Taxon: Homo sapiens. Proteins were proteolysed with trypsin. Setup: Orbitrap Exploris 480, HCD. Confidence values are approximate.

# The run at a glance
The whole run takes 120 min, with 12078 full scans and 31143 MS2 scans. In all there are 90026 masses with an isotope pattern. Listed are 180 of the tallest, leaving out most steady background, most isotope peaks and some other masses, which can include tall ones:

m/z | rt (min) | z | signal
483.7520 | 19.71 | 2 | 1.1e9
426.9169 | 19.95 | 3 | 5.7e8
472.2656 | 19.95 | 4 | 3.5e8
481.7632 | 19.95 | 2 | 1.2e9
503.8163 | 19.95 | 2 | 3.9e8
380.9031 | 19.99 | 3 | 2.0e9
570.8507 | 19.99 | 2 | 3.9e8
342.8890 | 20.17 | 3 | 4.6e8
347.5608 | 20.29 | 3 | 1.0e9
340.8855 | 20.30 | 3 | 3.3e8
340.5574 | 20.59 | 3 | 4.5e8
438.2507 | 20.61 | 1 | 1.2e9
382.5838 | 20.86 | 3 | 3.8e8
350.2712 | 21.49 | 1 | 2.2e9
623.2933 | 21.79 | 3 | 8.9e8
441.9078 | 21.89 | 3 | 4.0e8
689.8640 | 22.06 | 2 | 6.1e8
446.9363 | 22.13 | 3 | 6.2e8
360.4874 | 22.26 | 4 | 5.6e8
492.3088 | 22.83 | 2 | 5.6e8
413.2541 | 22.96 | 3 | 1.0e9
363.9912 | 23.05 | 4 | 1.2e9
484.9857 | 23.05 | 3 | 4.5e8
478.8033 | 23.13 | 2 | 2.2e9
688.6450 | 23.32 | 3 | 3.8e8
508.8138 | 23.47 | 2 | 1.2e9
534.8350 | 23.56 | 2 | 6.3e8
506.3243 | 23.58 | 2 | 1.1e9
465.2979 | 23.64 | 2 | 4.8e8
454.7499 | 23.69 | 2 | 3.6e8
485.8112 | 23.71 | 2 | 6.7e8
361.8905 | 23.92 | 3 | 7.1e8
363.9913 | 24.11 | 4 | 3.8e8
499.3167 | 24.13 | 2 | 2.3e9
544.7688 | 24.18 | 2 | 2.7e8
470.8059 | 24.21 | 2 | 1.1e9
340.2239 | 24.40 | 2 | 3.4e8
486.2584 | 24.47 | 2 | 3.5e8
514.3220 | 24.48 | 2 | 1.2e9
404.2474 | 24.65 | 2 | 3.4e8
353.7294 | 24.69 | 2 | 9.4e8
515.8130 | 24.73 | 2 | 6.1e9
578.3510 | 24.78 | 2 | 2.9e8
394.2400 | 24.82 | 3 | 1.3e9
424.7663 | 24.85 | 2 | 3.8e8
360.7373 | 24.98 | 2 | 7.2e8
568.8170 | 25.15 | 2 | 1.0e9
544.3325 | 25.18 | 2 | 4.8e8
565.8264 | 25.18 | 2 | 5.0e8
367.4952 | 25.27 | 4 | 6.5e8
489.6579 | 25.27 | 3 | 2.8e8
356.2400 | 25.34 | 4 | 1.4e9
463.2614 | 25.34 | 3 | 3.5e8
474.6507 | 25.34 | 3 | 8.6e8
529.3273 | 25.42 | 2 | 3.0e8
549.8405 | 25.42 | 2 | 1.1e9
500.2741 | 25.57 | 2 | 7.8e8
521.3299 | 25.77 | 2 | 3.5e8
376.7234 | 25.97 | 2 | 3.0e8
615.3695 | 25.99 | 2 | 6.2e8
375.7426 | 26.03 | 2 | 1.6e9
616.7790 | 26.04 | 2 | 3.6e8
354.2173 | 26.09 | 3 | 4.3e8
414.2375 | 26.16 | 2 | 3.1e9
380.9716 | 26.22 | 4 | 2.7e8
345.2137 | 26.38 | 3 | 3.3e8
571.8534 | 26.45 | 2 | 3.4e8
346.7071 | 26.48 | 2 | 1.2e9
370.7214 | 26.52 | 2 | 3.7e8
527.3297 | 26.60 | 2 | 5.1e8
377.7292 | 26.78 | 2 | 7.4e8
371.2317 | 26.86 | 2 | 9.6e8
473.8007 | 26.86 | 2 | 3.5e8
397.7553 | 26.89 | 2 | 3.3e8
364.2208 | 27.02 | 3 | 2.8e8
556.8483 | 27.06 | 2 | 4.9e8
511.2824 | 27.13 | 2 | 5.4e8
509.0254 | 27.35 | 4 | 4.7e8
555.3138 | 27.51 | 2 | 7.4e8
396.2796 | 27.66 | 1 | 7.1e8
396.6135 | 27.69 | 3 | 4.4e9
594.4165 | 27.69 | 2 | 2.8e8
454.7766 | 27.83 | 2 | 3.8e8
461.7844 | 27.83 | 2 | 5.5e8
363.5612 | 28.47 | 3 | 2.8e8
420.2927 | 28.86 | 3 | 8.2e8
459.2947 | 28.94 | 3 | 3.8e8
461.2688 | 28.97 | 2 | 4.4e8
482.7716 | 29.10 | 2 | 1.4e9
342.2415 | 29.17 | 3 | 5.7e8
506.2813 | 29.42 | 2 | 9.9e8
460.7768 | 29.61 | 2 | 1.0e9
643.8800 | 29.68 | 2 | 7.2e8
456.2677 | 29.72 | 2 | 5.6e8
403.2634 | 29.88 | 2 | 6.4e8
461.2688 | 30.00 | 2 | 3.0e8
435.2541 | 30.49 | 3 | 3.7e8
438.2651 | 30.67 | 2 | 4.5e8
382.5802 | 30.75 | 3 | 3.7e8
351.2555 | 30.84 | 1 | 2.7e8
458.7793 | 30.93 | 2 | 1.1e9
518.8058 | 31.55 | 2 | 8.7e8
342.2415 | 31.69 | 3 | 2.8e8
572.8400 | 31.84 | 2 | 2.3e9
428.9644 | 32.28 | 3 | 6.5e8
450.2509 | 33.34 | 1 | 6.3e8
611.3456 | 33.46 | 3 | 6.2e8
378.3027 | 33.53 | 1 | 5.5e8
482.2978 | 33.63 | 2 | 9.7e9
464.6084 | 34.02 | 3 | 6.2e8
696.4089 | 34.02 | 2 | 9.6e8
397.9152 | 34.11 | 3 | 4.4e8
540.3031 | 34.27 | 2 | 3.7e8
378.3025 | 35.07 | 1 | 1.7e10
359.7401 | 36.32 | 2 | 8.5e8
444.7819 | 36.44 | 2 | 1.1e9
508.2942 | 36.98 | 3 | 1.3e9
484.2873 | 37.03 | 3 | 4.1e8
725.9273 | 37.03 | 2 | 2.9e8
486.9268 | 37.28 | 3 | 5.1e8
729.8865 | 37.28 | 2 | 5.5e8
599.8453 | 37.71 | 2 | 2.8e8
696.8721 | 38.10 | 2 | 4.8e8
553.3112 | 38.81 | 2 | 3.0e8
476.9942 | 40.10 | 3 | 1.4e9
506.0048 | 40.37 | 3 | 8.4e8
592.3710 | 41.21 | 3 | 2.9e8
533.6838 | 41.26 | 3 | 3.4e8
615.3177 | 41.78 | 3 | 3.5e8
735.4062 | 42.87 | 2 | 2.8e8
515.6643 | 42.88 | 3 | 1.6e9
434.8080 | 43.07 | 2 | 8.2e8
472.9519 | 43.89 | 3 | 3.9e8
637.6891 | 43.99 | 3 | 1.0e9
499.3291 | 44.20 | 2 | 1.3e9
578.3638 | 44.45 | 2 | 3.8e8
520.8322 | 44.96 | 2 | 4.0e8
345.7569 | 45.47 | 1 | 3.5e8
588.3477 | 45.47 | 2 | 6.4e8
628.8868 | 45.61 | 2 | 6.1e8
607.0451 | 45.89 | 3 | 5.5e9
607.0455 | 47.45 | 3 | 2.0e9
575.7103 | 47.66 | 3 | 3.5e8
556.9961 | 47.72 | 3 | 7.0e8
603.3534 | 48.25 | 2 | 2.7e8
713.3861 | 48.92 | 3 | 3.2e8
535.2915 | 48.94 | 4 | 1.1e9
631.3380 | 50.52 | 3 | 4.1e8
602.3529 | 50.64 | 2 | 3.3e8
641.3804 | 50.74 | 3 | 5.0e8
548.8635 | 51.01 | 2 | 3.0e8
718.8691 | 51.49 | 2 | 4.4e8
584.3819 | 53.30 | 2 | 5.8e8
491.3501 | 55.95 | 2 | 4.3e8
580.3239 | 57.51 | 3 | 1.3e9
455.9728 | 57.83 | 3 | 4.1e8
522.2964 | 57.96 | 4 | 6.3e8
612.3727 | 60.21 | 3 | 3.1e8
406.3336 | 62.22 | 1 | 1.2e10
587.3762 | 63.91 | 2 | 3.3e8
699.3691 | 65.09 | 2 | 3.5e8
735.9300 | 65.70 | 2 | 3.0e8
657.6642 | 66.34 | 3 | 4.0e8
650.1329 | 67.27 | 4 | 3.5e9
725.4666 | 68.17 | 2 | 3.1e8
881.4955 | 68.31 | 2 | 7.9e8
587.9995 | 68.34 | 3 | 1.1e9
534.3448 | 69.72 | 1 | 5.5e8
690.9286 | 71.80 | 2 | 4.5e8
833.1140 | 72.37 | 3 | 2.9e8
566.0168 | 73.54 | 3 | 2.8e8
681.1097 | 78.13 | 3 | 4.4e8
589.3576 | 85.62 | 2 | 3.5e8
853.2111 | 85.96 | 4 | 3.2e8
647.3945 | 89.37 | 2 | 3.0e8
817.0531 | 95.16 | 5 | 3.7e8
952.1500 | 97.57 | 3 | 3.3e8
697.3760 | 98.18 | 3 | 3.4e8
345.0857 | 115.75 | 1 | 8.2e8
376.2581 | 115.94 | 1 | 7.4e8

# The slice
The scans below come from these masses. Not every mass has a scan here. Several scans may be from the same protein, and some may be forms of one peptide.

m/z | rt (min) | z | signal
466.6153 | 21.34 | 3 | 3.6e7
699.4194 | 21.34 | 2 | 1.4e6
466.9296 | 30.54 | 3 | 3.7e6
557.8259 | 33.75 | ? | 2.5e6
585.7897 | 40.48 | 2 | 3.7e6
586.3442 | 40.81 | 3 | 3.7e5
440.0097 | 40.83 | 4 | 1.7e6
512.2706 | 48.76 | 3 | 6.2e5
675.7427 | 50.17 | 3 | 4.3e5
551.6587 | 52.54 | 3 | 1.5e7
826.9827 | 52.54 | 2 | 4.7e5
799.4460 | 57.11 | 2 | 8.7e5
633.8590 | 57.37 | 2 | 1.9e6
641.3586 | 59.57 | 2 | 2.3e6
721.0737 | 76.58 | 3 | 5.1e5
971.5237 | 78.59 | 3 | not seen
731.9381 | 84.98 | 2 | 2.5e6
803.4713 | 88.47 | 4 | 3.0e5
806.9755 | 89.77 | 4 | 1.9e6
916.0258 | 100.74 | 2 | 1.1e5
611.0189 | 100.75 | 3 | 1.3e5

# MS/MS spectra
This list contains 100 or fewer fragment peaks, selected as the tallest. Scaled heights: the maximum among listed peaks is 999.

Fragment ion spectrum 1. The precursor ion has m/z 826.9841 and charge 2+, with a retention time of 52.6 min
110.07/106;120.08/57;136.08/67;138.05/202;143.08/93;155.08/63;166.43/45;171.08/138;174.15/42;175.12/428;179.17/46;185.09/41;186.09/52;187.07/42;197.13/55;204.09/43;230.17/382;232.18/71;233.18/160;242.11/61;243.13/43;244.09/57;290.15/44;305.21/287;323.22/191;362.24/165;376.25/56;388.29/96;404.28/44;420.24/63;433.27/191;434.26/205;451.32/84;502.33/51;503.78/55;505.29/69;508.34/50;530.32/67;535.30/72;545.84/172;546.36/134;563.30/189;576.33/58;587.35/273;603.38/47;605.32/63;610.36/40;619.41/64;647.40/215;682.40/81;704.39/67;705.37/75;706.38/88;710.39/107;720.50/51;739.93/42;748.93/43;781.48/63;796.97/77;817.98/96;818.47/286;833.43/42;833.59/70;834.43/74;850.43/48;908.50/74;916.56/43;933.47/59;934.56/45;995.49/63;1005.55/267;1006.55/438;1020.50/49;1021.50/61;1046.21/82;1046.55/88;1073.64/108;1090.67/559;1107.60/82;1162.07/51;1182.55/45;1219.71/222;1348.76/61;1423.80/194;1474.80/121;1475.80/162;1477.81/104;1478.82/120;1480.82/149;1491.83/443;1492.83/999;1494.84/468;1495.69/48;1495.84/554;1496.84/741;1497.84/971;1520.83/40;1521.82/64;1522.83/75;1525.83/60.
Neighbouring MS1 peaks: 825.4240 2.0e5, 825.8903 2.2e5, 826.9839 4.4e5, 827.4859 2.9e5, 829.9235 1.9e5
Suggested sequence: [TMTpro]-EEPC[Carbamidomethyl]LLK[TMTpro]R - 0.95
Explained peaks: 1090.67 y6, 175.12 y1, 305.21 cleaved tag, 818.47 precursor-NH3^2, 1219.71 y7, 434.26 b1, 563.30 b2, 545.84 y6^2, 1073.64 y6-NH3, 817.98 precursor-H2O^2, 1046.55 b6, 535.30 a2, 833.59 y4, 933.47 b5, 720.50 y3, 739.93 b7^2, 610.36 y7^2

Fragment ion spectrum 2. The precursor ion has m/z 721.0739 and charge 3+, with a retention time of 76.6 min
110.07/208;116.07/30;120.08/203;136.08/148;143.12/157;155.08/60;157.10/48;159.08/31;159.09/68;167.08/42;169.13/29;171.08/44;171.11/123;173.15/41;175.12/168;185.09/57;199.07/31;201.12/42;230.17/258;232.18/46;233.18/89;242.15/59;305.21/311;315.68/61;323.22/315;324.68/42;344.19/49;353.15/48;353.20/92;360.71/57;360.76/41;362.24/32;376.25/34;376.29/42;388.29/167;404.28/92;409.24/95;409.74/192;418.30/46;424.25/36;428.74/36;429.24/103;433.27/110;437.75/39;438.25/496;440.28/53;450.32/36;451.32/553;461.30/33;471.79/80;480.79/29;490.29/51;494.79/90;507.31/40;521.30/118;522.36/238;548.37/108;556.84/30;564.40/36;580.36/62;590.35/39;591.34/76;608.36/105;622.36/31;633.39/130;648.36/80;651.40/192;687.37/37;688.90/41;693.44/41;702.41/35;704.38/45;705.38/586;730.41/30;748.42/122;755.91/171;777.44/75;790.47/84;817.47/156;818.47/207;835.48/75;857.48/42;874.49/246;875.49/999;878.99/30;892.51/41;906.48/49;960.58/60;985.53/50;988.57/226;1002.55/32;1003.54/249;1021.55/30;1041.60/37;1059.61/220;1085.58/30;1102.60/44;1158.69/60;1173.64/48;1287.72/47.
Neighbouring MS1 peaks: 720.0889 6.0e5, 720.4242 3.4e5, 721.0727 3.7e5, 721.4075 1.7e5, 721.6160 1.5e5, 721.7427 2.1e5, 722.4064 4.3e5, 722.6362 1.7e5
Suggested sequence: [TMTpro]-GAGTGGLGLAVEGPS[Dehydrated]EAK[TMTpro] - 0.90
Explained peaks: 875.49 b8, 705.38 b6, 451.32 y1, 305.21 cleaved tag, 1003.54 y7, 874.49 y6, 522.36 y2, 988.57 b9, 1059.61 b10, 818.47 b7, 651.40 y3, 143.12 int(GL-CO), 817.47 y5, 633.39 y3-H2O, 171.11 int(GL), 433.27 b2, 429.24 y6-NH3^2, 409.24 y5^2, 790.47 a7, 648.36 b5, 591.34 b4, 155.08 int(GP), 1158.69 b11, 960.58 a9, 242.15 int(GLA), 360.71 y4^2, 490.29 b3, 985.53 y7-H2O, 353.15 int(EGPS[Dehydrated]), 1173.64 y9, 1287.72 b12, 171.08 int(S[Dehydrated]E-CO), 1102.60 y8, 167.08 int(PS[Dehydrated]), 857.48 b8-H2O, 437.75 y6^2, 1041.60 b10-H2O, 687.37 b6-H2O, 428.74 y6-H2O^2, 702.41 y4-H2O, 362.24 b1, 199.07 int(S[Dehydrated]E), 159.08 int(GT), 1085.58 y8-NH3

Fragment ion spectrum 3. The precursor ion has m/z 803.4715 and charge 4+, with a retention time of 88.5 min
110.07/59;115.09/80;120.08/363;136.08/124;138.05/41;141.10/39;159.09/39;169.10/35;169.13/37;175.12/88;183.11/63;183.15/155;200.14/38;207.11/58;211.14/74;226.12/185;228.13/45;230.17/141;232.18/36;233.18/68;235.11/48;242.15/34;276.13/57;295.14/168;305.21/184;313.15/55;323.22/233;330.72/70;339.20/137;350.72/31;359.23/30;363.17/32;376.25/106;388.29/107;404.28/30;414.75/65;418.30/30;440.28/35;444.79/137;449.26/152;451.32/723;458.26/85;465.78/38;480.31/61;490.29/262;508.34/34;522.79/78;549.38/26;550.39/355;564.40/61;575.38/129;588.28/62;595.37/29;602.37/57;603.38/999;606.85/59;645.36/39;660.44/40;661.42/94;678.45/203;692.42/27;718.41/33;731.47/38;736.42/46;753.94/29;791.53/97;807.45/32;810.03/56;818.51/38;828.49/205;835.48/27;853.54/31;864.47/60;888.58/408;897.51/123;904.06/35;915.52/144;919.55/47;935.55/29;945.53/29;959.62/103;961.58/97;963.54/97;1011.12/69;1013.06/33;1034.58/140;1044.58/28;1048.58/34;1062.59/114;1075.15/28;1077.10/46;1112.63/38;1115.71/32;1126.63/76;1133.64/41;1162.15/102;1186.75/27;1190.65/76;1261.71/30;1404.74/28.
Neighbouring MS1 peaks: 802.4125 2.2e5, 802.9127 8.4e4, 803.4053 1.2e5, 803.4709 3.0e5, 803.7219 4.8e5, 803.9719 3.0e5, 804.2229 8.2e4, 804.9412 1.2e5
Suggested sequence: [TMTpro]-ANLPQSFQVDTSK[TMTpro]AGVAPLQVK[TMTpro] - 0.99
Explained peaks: 603.38 b3, 451.32 y1, 888.58 y5, 120.08 immonium F, 550.39 y2, 490.29 b2, 828.49 b5, 678.45 y3, 226.12 int(PQ), 305.21 cleaved tag, 295.14 int(PQS-H2O), 183.15 int(LP-CO), 915.52 b6, 444.79 y5^2, 339.20 int(LPQ), 575.38 a3, 897.51 b6-H2O, 1062.59 b7, 376.25 b1, 959.62 y6, 1162.15 b17^2, 961.58 y13^2, 791.53 y4, 661.42 y3-NH3, 1126.63 b16^2, 1190.65 b8, 211.14 int(LP), 1011.12 y14^2, 588.28 int(PQSFQ), 480.31 y6^2, 207.11 int(SF-CO), 276.13 int(FQ), 810.03 y10^2, 313.15 int(PQS), 235.11 int(SF), 1077.10 b15^2, 736.42 int(DTSK[TMTpro]), 228.13 int(NL), 660.44 y3-H2O, 141.10 int(AP-CO), 200.14 int(NL-CO), 904.06 y12^2, 169.10 int(AP), 242.15 int(LQ), 1048.58 b14^2, 1013.06 b13^2, 1115.71 y8, 363.17 int(QSF), 853.54 y11^2, 1044.58 b7-H2O, 1075.15 y15^2, 1404.74 b10, 1186.75 y9, 692.42 int(TSK[TMTpro]A)

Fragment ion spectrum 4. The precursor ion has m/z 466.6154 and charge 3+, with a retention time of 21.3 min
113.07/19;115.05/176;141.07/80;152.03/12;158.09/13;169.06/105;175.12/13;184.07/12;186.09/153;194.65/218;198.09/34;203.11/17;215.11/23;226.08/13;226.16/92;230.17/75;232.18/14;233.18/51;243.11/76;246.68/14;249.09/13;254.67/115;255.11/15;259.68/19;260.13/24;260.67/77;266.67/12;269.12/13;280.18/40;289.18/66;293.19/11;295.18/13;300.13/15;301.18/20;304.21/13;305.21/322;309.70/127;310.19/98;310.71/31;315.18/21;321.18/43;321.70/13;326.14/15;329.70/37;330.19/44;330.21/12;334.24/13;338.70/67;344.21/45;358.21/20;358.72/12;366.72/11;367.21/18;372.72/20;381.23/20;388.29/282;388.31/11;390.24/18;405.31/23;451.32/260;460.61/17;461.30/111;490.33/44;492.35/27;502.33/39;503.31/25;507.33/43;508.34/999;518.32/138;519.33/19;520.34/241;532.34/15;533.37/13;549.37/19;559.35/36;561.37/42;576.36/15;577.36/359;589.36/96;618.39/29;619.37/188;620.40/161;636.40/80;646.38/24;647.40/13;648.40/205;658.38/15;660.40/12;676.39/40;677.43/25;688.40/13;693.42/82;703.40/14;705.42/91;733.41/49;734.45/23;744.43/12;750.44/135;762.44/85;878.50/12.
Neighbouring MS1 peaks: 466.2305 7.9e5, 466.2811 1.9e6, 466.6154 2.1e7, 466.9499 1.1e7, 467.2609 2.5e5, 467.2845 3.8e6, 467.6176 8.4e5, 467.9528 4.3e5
Suggested sequence: SK[TMTpro]GAGGQGK[TMTpro] - 0.99
Explained peaks: 508.34 y2, 577.36 b3, 305.21 cleaved tag, 451.32 y1, 520.34 b2, 648.40 b4, 619.37 y3-NH3, 115.05 int(GG), 620.40 a4, 186.09 int(GQ), 750.44 y5, 254.67 y2^2, 310.19 y3-NH3^2, 226.16 y1^2, 705.42 b5, 762.44 b6, 693.42 y4, 636.40 y3, 260.67 b2^2, 243.11 int(GGQ), 338.70 y4-NH3^2, 289.18 b3^2, 733.41 y5-NH3, 344.21 b5-H2O^2, 490.33 y2-H2O, 561.37 int(K[TMTpro]GA), 676.39 y4-NH3, 280.18 b3-H2O^2, 502.33 b2-H2O, 559.35 b3-H2O, 618.39 y3-H2O, 492.35 a2, 677.43 a5, 503.31 b2-NH3, 734.45 a6, 372.72 b6-H2O^2, 549.37 a3, 367.21 y5-NH3^2, 460.61 precursor-H2O^3, 300.13 int(GGQG), 647.40 y8-NH3^2, 158.09 int(GQ-CO), 688.40 b5-NH3, 744.43 b6-H2O, 878.50 y7

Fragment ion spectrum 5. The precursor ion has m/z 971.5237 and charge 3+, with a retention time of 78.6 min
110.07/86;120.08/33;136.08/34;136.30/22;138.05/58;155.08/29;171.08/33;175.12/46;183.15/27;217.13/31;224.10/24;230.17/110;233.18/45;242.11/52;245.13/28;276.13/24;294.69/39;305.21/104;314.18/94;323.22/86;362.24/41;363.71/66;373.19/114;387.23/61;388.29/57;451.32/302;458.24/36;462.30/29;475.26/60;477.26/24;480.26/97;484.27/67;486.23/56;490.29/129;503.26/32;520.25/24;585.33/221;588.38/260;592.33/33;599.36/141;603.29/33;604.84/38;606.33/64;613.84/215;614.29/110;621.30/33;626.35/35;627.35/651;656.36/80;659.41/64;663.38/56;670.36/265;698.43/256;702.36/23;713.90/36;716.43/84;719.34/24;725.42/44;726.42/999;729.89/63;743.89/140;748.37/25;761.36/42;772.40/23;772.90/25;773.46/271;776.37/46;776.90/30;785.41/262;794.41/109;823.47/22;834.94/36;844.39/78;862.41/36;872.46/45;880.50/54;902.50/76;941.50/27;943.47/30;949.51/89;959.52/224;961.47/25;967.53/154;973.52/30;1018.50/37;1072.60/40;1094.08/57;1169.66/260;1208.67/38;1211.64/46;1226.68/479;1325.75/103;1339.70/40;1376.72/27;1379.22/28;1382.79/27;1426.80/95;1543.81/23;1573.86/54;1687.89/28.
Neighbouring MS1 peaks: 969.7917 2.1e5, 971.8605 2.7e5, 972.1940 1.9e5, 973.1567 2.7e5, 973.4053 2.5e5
Suggested sequence: [TMTpro]-GQHVPGSPFQFTVGPLGEGGAHK[TMTpro] - 0.99
Explained peaks: 726.42 b4, 627.35 b3, 1226.68 y10, 451.32 y1, 773.46 y5, 670.36 b10^2, 785.41 b12-H2O^2, 1169.66 y9, 588.38 y2, 698.43 y4-H2O, 959.52 y7, 585.33 y9^2, 613.84 y10^2, 967.53 b7, 599.36 a3, 743.89 b11^2, 490.29 b2, 373.19 int(PFQ), 614.29 int(PGSPFQ), 794.41 b12^2, 305.21 cleaved tag, 1325.75 y11, 480.26 y7^2, 1426.80 y12, 314.18 b3^2, 949.51 b7-H2O, 110.07 immonium H, 716.43 y4, 902.50 y6, 484.27 b7^2, 363.71 b4^2, 606.33 b9^2, 659.41 y3, 387.23 y5^2, 475.26 b7-H2O^2, 1094.08 y19^2, 663.38 y11^2, 486.23 int(PGSPF), 1573.86 y13, 880.50 b6, 242.11 int(PGS), 1211.64 b9, 872.46 b14^2, 362.24 b1, 1072.60 y8, 1339.70 b10, 294.69 y2^2, 1208.67 y10-H2O, 604.84 y10-H2O^2, 713.90 y12^2, 834.94 b13-H2O^2, 120.08 immonium F, 621.30 int(PFQFT), 217.13 int(PF-CO), 973.52 y16^2, 155.08 int(PG), 462.30 a2, 245.13 int(PF), 941.50 y7-H2O, 224.10 int(PGS-H2O), 276.13 int(FQ), 520.25 int(PFQF), 823.47 b5

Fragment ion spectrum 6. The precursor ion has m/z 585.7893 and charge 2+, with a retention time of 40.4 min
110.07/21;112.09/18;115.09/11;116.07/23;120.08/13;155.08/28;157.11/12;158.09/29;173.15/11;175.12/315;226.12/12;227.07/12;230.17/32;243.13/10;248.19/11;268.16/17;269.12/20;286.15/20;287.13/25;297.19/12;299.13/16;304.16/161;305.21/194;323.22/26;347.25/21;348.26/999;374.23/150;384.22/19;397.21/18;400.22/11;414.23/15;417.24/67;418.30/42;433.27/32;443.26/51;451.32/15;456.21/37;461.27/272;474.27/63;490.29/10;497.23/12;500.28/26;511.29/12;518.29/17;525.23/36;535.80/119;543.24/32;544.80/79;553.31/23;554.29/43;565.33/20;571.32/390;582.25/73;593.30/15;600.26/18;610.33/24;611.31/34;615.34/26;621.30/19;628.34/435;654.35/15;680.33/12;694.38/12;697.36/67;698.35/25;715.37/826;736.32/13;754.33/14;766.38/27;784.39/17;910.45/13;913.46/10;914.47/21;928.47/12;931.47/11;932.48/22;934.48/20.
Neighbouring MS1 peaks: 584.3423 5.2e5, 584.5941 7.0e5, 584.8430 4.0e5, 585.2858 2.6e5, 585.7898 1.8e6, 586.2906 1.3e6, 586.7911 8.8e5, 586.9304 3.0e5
Suggested sequence: [TMTpro]-C[Trioxidation]SGPGLER - 0.90
Explained peaks: 715.37 y7, 628.34 y6, 571.32 y5, 175.12 y1, 305.21 cleaved tag, 304.16 y2, 582.25 b3-H2O, 697.36 y7-H2O, 417.24 y3, 474.27 y4, 554.29 y5-NH3, 456.21 b1, 525.23 b2-H2O, 611.31 y6-NH3, 543.24 b2, 158.09 y1-NH3, 155.08 int(GP), 698.35 y7-NH3, 287.13 y2-NH3, 610.33 y6-H2O, 553.31 y5-H2O, 286.15 y2-H2O, 600.26 b3, 112.09 immonium R-NH3, 397.21 int(PGLE), 268.16 int(PGL), 299.13 int(SGPG), 754.33 b5, 736.32 b5-H2O, 157.11 y1-H2O, 400.22 y3-NH3, 243.13 int(LE)

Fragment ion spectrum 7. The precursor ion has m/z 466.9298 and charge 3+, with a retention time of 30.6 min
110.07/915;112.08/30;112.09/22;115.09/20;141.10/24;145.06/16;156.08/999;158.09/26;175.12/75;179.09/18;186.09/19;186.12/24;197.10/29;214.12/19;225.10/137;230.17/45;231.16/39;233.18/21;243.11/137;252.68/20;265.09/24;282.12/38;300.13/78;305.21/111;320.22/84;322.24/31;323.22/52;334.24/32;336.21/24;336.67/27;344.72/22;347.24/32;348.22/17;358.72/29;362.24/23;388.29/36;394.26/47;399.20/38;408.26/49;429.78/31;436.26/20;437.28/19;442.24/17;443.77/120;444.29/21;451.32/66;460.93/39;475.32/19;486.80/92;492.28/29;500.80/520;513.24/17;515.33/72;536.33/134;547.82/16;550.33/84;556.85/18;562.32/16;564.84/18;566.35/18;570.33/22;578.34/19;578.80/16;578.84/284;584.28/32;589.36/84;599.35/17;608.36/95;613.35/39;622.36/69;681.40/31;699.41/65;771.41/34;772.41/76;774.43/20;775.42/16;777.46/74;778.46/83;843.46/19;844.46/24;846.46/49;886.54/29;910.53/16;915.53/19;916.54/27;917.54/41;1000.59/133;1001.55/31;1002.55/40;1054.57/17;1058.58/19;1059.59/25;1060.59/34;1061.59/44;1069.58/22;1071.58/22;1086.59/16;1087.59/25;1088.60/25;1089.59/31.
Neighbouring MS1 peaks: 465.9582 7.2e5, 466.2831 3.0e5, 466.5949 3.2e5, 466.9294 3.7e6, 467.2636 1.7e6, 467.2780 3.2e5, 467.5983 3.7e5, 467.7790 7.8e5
Suggested sequence: [TMTpro]-RAPSVANVGSH - 0.99
Explained peaks: 156.08 y1, 110.07 immonium H, 500.80 b7^2, 578.84 b9^2, 243.11 y2, 225.10 y2-H2O, 1000.59 b7, 443.77 b6^2, 305.21 cleaved tag, 550.33 b8^2, 300.13 y3, 515.33 b2-NH3, 622.36 b10^2, 699.41 b4-NH3, 408.26 b5^2, 613.35 b10-H2O^2, 460.93 precursor-H2O^3, 231.16 b1^2, 282.12 y3-H2O, 399.20 y4, 584.28 y6, 492.28 b7-NH3^2, 358.72 b4^2, 886.54 b6, 158.09 int(AN-CO), 186.12 int(NV-CO), 112.09 immonium R-NH3, 570.33 b9-NH3^2, 186.09 int(AN), 214.12 int(NV), 513.24 y5, 145.06 int(GS)

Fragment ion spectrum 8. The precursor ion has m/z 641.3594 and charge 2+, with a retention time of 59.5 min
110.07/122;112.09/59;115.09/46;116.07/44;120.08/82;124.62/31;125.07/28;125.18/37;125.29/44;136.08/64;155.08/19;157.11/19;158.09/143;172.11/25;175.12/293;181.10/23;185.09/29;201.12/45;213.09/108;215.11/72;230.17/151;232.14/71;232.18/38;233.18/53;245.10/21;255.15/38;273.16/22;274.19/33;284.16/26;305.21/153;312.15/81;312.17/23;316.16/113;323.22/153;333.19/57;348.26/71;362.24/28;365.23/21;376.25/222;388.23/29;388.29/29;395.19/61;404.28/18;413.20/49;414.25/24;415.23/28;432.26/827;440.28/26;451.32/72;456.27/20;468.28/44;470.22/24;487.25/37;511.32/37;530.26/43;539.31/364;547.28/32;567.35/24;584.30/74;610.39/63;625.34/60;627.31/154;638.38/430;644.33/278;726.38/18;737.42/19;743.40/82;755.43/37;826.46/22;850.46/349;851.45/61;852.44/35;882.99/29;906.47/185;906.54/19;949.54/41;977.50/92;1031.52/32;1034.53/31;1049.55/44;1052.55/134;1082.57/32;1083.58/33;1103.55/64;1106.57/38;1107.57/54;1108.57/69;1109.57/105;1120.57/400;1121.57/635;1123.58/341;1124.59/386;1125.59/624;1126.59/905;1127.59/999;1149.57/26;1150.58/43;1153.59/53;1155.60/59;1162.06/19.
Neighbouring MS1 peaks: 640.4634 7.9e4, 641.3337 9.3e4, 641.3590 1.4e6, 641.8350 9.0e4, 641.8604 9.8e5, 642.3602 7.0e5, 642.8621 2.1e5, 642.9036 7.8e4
Suggested sequence: [TMTpro]-AYVPDVTGR - 0.99
Explained peaks: 432.26 y4, 638.38 b3, 539.31 b2, 850.46 b5, 175.12 y1, 644.33 y6, 376.25 b1, 906.47 y8, 627.31 y6-NH3, 305.21 cleaved tag, 158.09 y1-NH3, 316.16 y3-NH3, 743.40 y7, 312.15 int(VPD), 215.11 y2-NH3, 232.14 y2, 348.26 a1, 136.08 immonium Y, 610.39 a3, 112.09 immonium R-NH3, 333.19 y3, 413.20 int(PDVT), 530.26 y5-NH3, 949.54 b6, 511.32 a2, 547.28 y5, 415.23 y4-NH3, 470.22 int(PDVTG), 414.25 y4-H2O, 157.11 y1-H2O, 726.38 y7-NH3

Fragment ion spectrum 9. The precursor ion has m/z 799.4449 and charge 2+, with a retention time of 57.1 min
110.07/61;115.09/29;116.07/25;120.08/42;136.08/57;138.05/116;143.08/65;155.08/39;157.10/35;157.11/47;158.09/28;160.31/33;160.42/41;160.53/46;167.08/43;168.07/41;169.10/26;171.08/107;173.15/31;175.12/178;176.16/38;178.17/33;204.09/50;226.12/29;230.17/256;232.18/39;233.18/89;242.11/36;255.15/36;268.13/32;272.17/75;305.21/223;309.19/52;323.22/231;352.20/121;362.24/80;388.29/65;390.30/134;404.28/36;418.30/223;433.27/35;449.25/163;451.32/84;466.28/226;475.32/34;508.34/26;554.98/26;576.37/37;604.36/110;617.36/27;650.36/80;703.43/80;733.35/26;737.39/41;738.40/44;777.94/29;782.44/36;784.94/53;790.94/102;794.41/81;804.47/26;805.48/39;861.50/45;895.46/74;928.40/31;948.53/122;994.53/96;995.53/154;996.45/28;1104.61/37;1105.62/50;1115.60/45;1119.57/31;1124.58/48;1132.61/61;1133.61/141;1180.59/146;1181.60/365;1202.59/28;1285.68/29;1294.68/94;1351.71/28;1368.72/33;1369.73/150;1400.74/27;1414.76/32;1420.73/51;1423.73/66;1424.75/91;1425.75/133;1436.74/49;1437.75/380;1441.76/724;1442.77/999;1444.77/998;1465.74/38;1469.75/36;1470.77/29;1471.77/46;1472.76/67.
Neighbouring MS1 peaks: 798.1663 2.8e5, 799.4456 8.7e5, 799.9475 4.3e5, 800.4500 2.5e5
Suggested sequence: [TMTpro]-LGEVTGSPSPPPR - 0.99
Explained peaks: 466.28 y4, 305.21 cleaved tag, 418.30 b1, 175.12 y1, 449.25 y4-NH3, 1180.59 y12, 390.30 a1, 948.53 b7, 352.20 y3-NH3, 604.36 b3, 994.53 y10, 794.41 y8, 703.43 b4, 650.36 y6, 272.17 y2, 895.46 y9, 1132.61 b9, 157.11 y1-H2O, 861.50 b6, 737.39 y7, 576.37 a3, 242.11 int(GSP), 255.15 y2-NH3, 475.32 b2, 158.09 y1-NH3, 804.47 b5

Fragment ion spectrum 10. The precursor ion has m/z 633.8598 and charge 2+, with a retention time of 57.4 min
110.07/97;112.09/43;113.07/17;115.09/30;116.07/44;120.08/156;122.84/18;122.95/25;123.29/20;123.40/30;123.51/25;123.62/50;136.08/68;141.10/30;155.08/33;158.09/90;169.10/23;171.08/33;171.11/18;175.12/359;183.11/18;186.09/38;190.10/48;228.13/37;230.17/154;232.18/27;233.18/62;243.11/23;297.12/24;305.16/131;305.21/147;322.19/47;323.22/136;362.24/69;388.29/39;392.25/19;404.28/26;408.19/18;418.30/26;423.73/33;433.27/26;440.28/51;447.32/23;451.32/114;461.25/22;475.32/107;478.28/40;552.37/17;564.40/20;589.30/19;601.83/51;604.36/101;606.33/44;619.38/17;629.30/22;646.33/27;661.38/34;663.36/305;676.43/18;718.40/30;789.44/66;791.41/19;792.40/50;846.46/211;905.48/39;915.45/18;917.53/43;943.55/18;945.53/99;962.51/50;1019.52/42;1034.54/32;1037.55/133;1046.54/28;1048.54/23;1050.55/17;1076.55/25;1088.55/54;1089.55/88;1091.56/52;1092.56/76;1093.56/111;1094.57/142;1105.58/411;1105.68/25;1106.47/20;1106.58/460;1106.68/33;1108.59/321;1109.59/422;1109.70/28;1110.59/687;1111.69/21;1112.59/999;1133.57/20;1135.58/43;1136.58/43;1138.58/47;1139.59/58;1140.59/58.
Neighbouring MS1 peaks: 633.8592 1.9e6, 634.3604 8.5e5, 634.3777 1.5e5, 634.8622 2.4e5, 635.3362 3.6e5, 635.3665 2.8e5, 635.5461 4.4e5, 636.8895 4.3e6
Suggested sequence: [TMTpro]-GIEGQGVFR - 0.99
Explained peaks: 175.12 y1, 663.36 y6, 846.46 b6, 120.08 immonium F, 305.21 cleaved tag, 305.16 y2-NH3, 475.32 b2, 604.36 b3, 945.53 b7, 158.09 y1-NH3, 362.24 b1, 789.44 b5, 792.40 y7, 322.19 y2, 606.33 y5, 917.53 a7, 112.09 immonium R-NH3, 478.28 y4, 905.48 y8, 661.38 b4, 646.33 y6-NH3, 243.11 int(GQG), 447.32 a2, 461.25 y4-NH3, 589.30 y5-NH3

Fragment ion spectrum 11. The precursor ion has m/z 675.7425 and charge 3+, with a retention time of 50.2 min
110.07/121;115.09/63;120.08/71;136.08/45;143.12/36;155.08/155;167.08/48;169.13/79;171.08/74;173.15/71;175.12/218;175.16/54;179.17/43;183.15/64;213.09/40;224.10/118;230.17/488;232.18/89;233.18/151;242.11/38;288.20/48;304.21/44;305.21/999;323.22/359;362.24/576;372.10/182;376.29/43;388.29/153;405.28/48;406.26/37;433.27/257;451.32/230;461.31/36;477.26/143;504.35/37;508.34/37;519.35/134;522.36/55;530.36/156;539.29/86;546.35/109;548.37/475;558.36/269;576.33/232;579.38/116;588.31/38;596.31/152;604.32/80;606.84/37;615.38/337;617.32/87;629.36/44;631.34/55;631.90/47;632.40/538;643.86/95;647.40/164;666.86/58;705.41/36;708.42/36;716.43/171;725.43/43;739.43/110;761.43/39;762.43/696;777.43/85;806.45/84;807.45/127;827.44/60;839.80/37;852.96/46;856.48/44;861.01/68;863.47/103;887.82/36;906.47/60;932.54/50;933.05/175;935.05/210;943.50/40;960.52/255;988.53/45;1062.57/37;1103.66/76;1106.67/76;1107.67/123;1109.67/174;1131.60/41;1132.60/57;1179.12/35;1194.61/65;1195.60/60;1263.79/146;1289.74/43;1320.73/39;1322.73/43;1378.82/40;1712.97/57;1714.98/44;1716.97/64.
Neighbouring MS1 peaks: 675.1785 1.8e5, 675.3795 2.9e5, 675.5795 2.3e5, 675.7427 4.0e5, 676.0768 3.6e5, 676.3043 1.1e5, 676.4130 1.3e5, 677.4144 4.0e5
Suggested sequence: [TMTpro]-QITDPEGK[TMTpro]PK[TMTpro] - 0.99
Explained peaks: 305.21 cleaved tag, 762.43 b4, 632.40 y6^2, 548.37 y2, 433.27 b1, 960.52 a6, 451.32 y1, 716.43 int(PEGK[TMTpro]), 647.40 b3, 530.36 y2-H2O, 1263.79 y6, 519.35 y4^2, 739.43 b8^2, 546.35 b2, 405.28 a1, 988.53 b6, 1378.82 y7

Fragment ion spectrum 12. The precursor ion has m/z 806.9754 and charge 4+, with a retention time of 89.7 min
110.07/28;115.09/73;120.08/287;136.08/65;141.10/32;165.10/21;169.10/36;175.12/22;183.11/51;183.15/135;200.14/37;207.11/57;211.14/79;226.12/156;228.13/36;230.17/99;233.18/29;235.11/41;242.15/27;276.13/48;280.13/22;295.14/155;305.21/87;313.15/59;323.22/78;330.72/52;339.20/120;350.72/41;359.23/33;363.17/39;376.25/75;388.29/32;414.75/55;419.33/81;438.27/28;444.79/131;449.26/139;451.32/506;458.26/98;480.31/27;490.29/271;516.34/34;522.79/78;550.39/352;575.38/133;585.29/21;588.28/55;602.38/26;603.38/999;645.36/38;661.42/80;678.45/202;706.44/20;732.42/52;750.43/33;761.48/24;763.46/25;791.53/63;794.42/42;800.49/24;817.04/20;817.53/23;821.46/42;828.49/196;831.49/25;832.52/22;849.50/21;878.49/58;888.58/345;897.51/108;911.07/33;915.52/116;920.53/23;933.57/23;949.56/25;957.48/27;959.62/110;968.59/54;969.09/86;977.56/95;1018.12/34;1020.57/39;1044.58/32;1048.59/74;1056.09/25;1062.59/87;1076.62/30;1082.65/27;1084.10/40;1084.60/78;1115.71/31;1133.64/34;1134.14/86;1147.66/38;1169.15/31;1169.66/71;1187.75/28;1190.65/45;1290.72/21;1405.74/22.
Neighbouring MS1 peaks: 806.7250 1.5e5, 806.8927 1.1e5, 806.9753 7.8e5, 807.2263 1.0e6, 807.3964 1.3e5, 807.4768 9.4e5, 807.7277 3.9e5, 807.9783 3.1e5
Suggested sequence: no reliable match

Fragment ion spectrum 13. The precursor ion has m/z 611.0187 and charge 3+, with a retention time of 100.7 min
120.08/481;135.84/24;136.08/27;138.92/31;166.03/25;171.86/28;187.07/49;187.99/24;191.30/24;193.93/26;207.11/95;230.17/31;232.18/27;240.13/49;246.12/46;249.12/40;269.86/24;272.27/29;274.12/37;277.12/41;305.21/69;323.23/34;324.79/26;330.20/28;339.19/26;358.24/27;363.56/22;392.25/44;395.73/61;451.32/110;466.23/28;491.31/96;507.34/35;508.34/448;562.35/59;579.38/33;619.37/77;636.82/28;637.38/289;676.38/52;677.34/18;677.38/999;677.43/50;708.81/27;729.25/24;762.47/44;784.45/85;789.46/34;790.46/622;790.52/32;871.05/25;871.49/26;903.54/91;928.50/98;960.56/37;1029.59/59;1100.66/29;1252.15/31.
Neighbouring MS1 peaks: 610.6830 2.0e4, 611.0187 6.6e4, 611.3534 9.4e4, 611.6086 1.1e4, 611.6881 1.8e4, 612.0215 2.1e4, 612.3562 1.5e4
Suggested sequence: [TMTpro]-SVADLLGSFEGK[TMTpro] - 0.99
Explained peaks: 677.38 b4, 790.46 b5, 120.08 immonium F, 508.34 y2, 637.38 y3, 451.32 y1, 928.50 y6, 491.31 b2, 903.54 b6, 784.45 y4, 619.37 y3-H2O, 305.21 cleaved tag, 562.35 b3, 1029.59 b8-H2O, 187.07 int(AD), 392.25 b1, 277.12 int(FE), 249.12 int(FE-CO), 960.56 b7, 871.49 y5

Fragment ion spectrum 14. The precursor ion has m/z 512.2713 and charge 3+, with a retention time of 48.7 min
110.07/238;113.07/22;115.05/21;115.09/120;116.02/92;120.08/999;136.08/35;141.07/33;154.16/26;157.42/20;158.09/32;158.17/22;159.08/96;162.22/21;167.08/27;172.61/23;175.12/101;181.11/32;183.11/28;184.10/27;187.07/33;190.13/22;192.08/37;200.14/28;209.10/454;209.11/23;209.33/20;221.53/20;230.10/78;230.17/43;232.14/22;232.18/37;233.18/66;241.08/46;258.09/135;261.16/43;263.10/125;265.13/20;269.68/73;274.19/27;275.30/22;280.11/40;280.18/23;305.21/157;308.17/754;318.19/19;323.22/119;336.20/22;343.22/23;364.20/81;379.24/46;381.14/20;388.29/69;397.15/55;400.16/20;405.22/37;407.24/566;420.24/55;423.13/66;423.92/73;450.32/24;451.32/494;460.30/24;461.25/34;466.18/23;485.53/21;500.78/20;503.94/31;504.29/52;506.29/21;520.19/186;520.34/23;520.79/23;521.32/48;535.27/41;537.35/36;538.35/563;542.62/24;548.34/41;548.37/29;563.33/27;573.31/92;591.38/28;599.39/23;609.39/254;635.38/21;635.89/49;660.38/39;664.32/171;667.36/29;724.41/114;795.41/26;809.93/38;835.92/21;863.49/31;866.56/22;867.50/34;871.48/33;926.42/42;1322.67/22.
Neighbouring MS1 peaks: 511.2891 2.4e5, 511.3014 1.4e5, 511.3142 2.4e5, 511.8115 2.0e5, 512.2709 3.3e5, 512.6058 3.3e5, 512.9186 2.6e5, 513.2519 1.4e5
Suggested sequence: AHVVPC[Carbamidomethyl]FDASK[TMTpro] - 0.99
Explained peaks: 120.08 immonium F, 308.17 b3, 407.24 b4, 538.35 y2, 451.32 y1, 209.10 b2, 609.39 y3, 110.07 immonium H, 520.19 int(PC[Carbamidomethyl]FD), 664.32 b6, 305.21 cleaved tag, 258.09 int(PC[Carbamidomethyl]), 263.10 int(FD), 724.41 y4, 159.08 int(AS), 230.10 int(PC[Carbamidomethyl]-CO), 269.68 y2^2, 423.13 int(C[Carbamidomethyl]FD), 504.29 b5, 379.24 a4, 261.16 y2-NH3^2, 926.42 b8, 871.48 y5, 141.07 int(AS-H2O), 187.07 int(DA), 181.11 a2, 591.38 y3-H2O, 280.18 a3, 520.34 y2-H2O, 336.20 int(HVV)

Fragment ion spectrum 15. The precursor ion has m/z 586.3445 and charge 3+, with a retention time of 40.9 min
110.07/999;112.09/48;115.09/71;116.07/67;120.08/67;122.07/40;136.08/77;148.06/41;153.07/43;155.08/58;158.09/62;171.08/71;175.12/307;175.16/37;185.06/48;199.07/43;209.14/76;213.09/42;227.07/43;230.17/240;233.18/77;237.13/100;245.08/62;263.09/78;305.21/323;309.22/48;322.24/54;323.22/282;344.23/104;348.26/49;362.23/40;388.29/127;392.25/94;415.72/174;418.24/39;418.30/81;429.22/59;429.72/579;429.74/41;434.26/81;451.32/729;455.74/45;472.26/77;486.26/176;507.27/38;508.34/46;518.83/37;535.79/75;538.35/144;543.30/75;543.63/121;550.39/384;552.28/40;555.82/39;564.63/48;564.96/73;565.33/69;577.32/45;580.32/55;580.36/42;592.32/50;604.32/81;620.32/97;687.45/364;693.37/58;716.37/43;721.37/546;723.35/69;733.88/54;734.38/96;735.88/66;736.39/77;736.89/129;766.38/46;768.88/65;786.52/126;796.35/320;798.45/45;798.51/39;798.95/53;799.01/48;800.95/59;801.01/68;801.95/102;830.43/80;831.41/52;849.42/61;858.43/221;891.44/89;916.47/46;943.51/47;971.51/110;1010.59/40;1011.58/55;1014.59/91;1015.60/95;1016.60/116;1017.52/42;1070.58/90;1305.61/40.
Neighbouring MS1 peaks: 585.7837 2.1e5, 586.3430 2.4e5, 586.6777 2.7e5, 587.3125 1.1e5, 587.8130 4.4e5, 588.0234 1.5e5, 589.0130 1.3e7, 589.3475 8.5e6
Suggested sequence: [TMTpro]-ETGEHLVHVK[TMTpro] - 0.99
Explained peaks: 110.07 immonium H, 451.32 y1, 429.72 b5^2, 721.37 b4, 550.39 y2, 687.45 y3, 305.21 cleaved tag, 858.43 b5, 486.26 b6^2, 786.52 y4, 971.51 b6, 344.23 y3^2, 237.13 int(VH), 1070.58 b7, 604.32 b8^2, 434.26 b1, 830.43 a5, 209.14 int(VH-CO), 535.79 b7^2, 693.37 a4, 592.32 b3, 943.51 a6, 518.83 y6^2

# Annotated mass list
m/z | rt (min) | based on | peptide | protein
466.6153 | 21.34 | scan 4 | SK[TMTpro]GAGGQGK[TMTpro] | FLNA
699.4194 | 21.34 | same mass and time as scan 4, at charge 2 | SK[TMTpro]GAGGQGK[TMTpro] | FLNA
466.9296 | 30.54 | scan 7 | [TMTpro]-RAPSVANVGSH | FLNA
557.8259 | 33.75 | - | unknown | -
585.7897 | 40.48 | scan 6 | [TMTpro]-C[Trioxidation]SGPGLER | FLNA
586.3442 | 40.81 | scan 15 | [TMTpro]-ETGEHLVHVK[TMTpro] | FLNA
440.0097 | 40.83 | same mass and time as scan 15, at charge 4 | [TMTpro]-ETGEHLVHVK[TMTpro] | FLNA
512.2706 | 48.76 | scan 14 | AHVVPC[Carbamidomethyl]FDASK[TMTpro] | FLNA
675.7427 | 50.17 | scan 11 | [TMTpro]-QITDPEGK[TMTpro]PK[TMTpro] | FLNA
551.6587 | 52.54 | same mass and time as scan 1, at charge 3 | [TMTpro]-EEPC[Carbamidomethyl]LLK[TMTpro]R | FLNA (or a close relative)
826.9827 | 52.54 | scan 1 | [TMTpro]-EEPC[Carbamidomethyl]LLK[TMTpro]R | FLNA (or a close relative)
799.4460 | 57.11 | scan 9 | [TMTpro]-LGEVTGSPSPPPR | SORBS2 (or a close relative)
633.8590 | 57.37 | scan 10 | [TMTpro]-GIEGQGVFR | FLNA
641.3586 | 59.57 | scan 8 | [TMTpro]-AYVPDVTGR | FLNA
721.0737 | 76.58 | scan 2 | [TMTpro]-GAGTGGLGLAVEGPS[Dehydrated]EAK[TMTpro] | FLNA
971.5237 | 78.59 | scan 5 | [TMTpro]-GQHVPGSPFQFTVGPLGEGGAHK[TMTpro] | FLNA (or a close relative)
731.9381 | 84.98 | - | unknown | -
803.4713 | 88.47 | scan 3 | [TMTpro]-ANLPQSFQVDTSK[TMTpro]AGVAPLQVK[TMTpro] | FLNA
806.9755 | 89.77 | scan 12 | unknown | -
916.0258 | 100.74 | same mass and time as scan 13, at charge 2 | [TMTpro]-SVADLLGSFEGK[TMTpro] | CCDC80
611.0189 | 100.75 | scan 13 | [TMTpro]-SVADLLGSFEGK[TMTpro] | CCDC80

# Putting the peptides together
- Scans 1, 2, 3, 4, 5, 6, 7, 8, 10, 11, 14 and 15: 12 peptides of Filamin-A (FLNA, P21333). These scans cover residues 995-1003, 1152-1162, 1165-1172, 1264-1272, 1382-1399, 1465-1486, 1583-1592, 1607-1615, 1994-2001, 2015-2024, 2149-2159 and 2218-2240 of its 2647 residues. 2 of the peptides could also come from a close relative.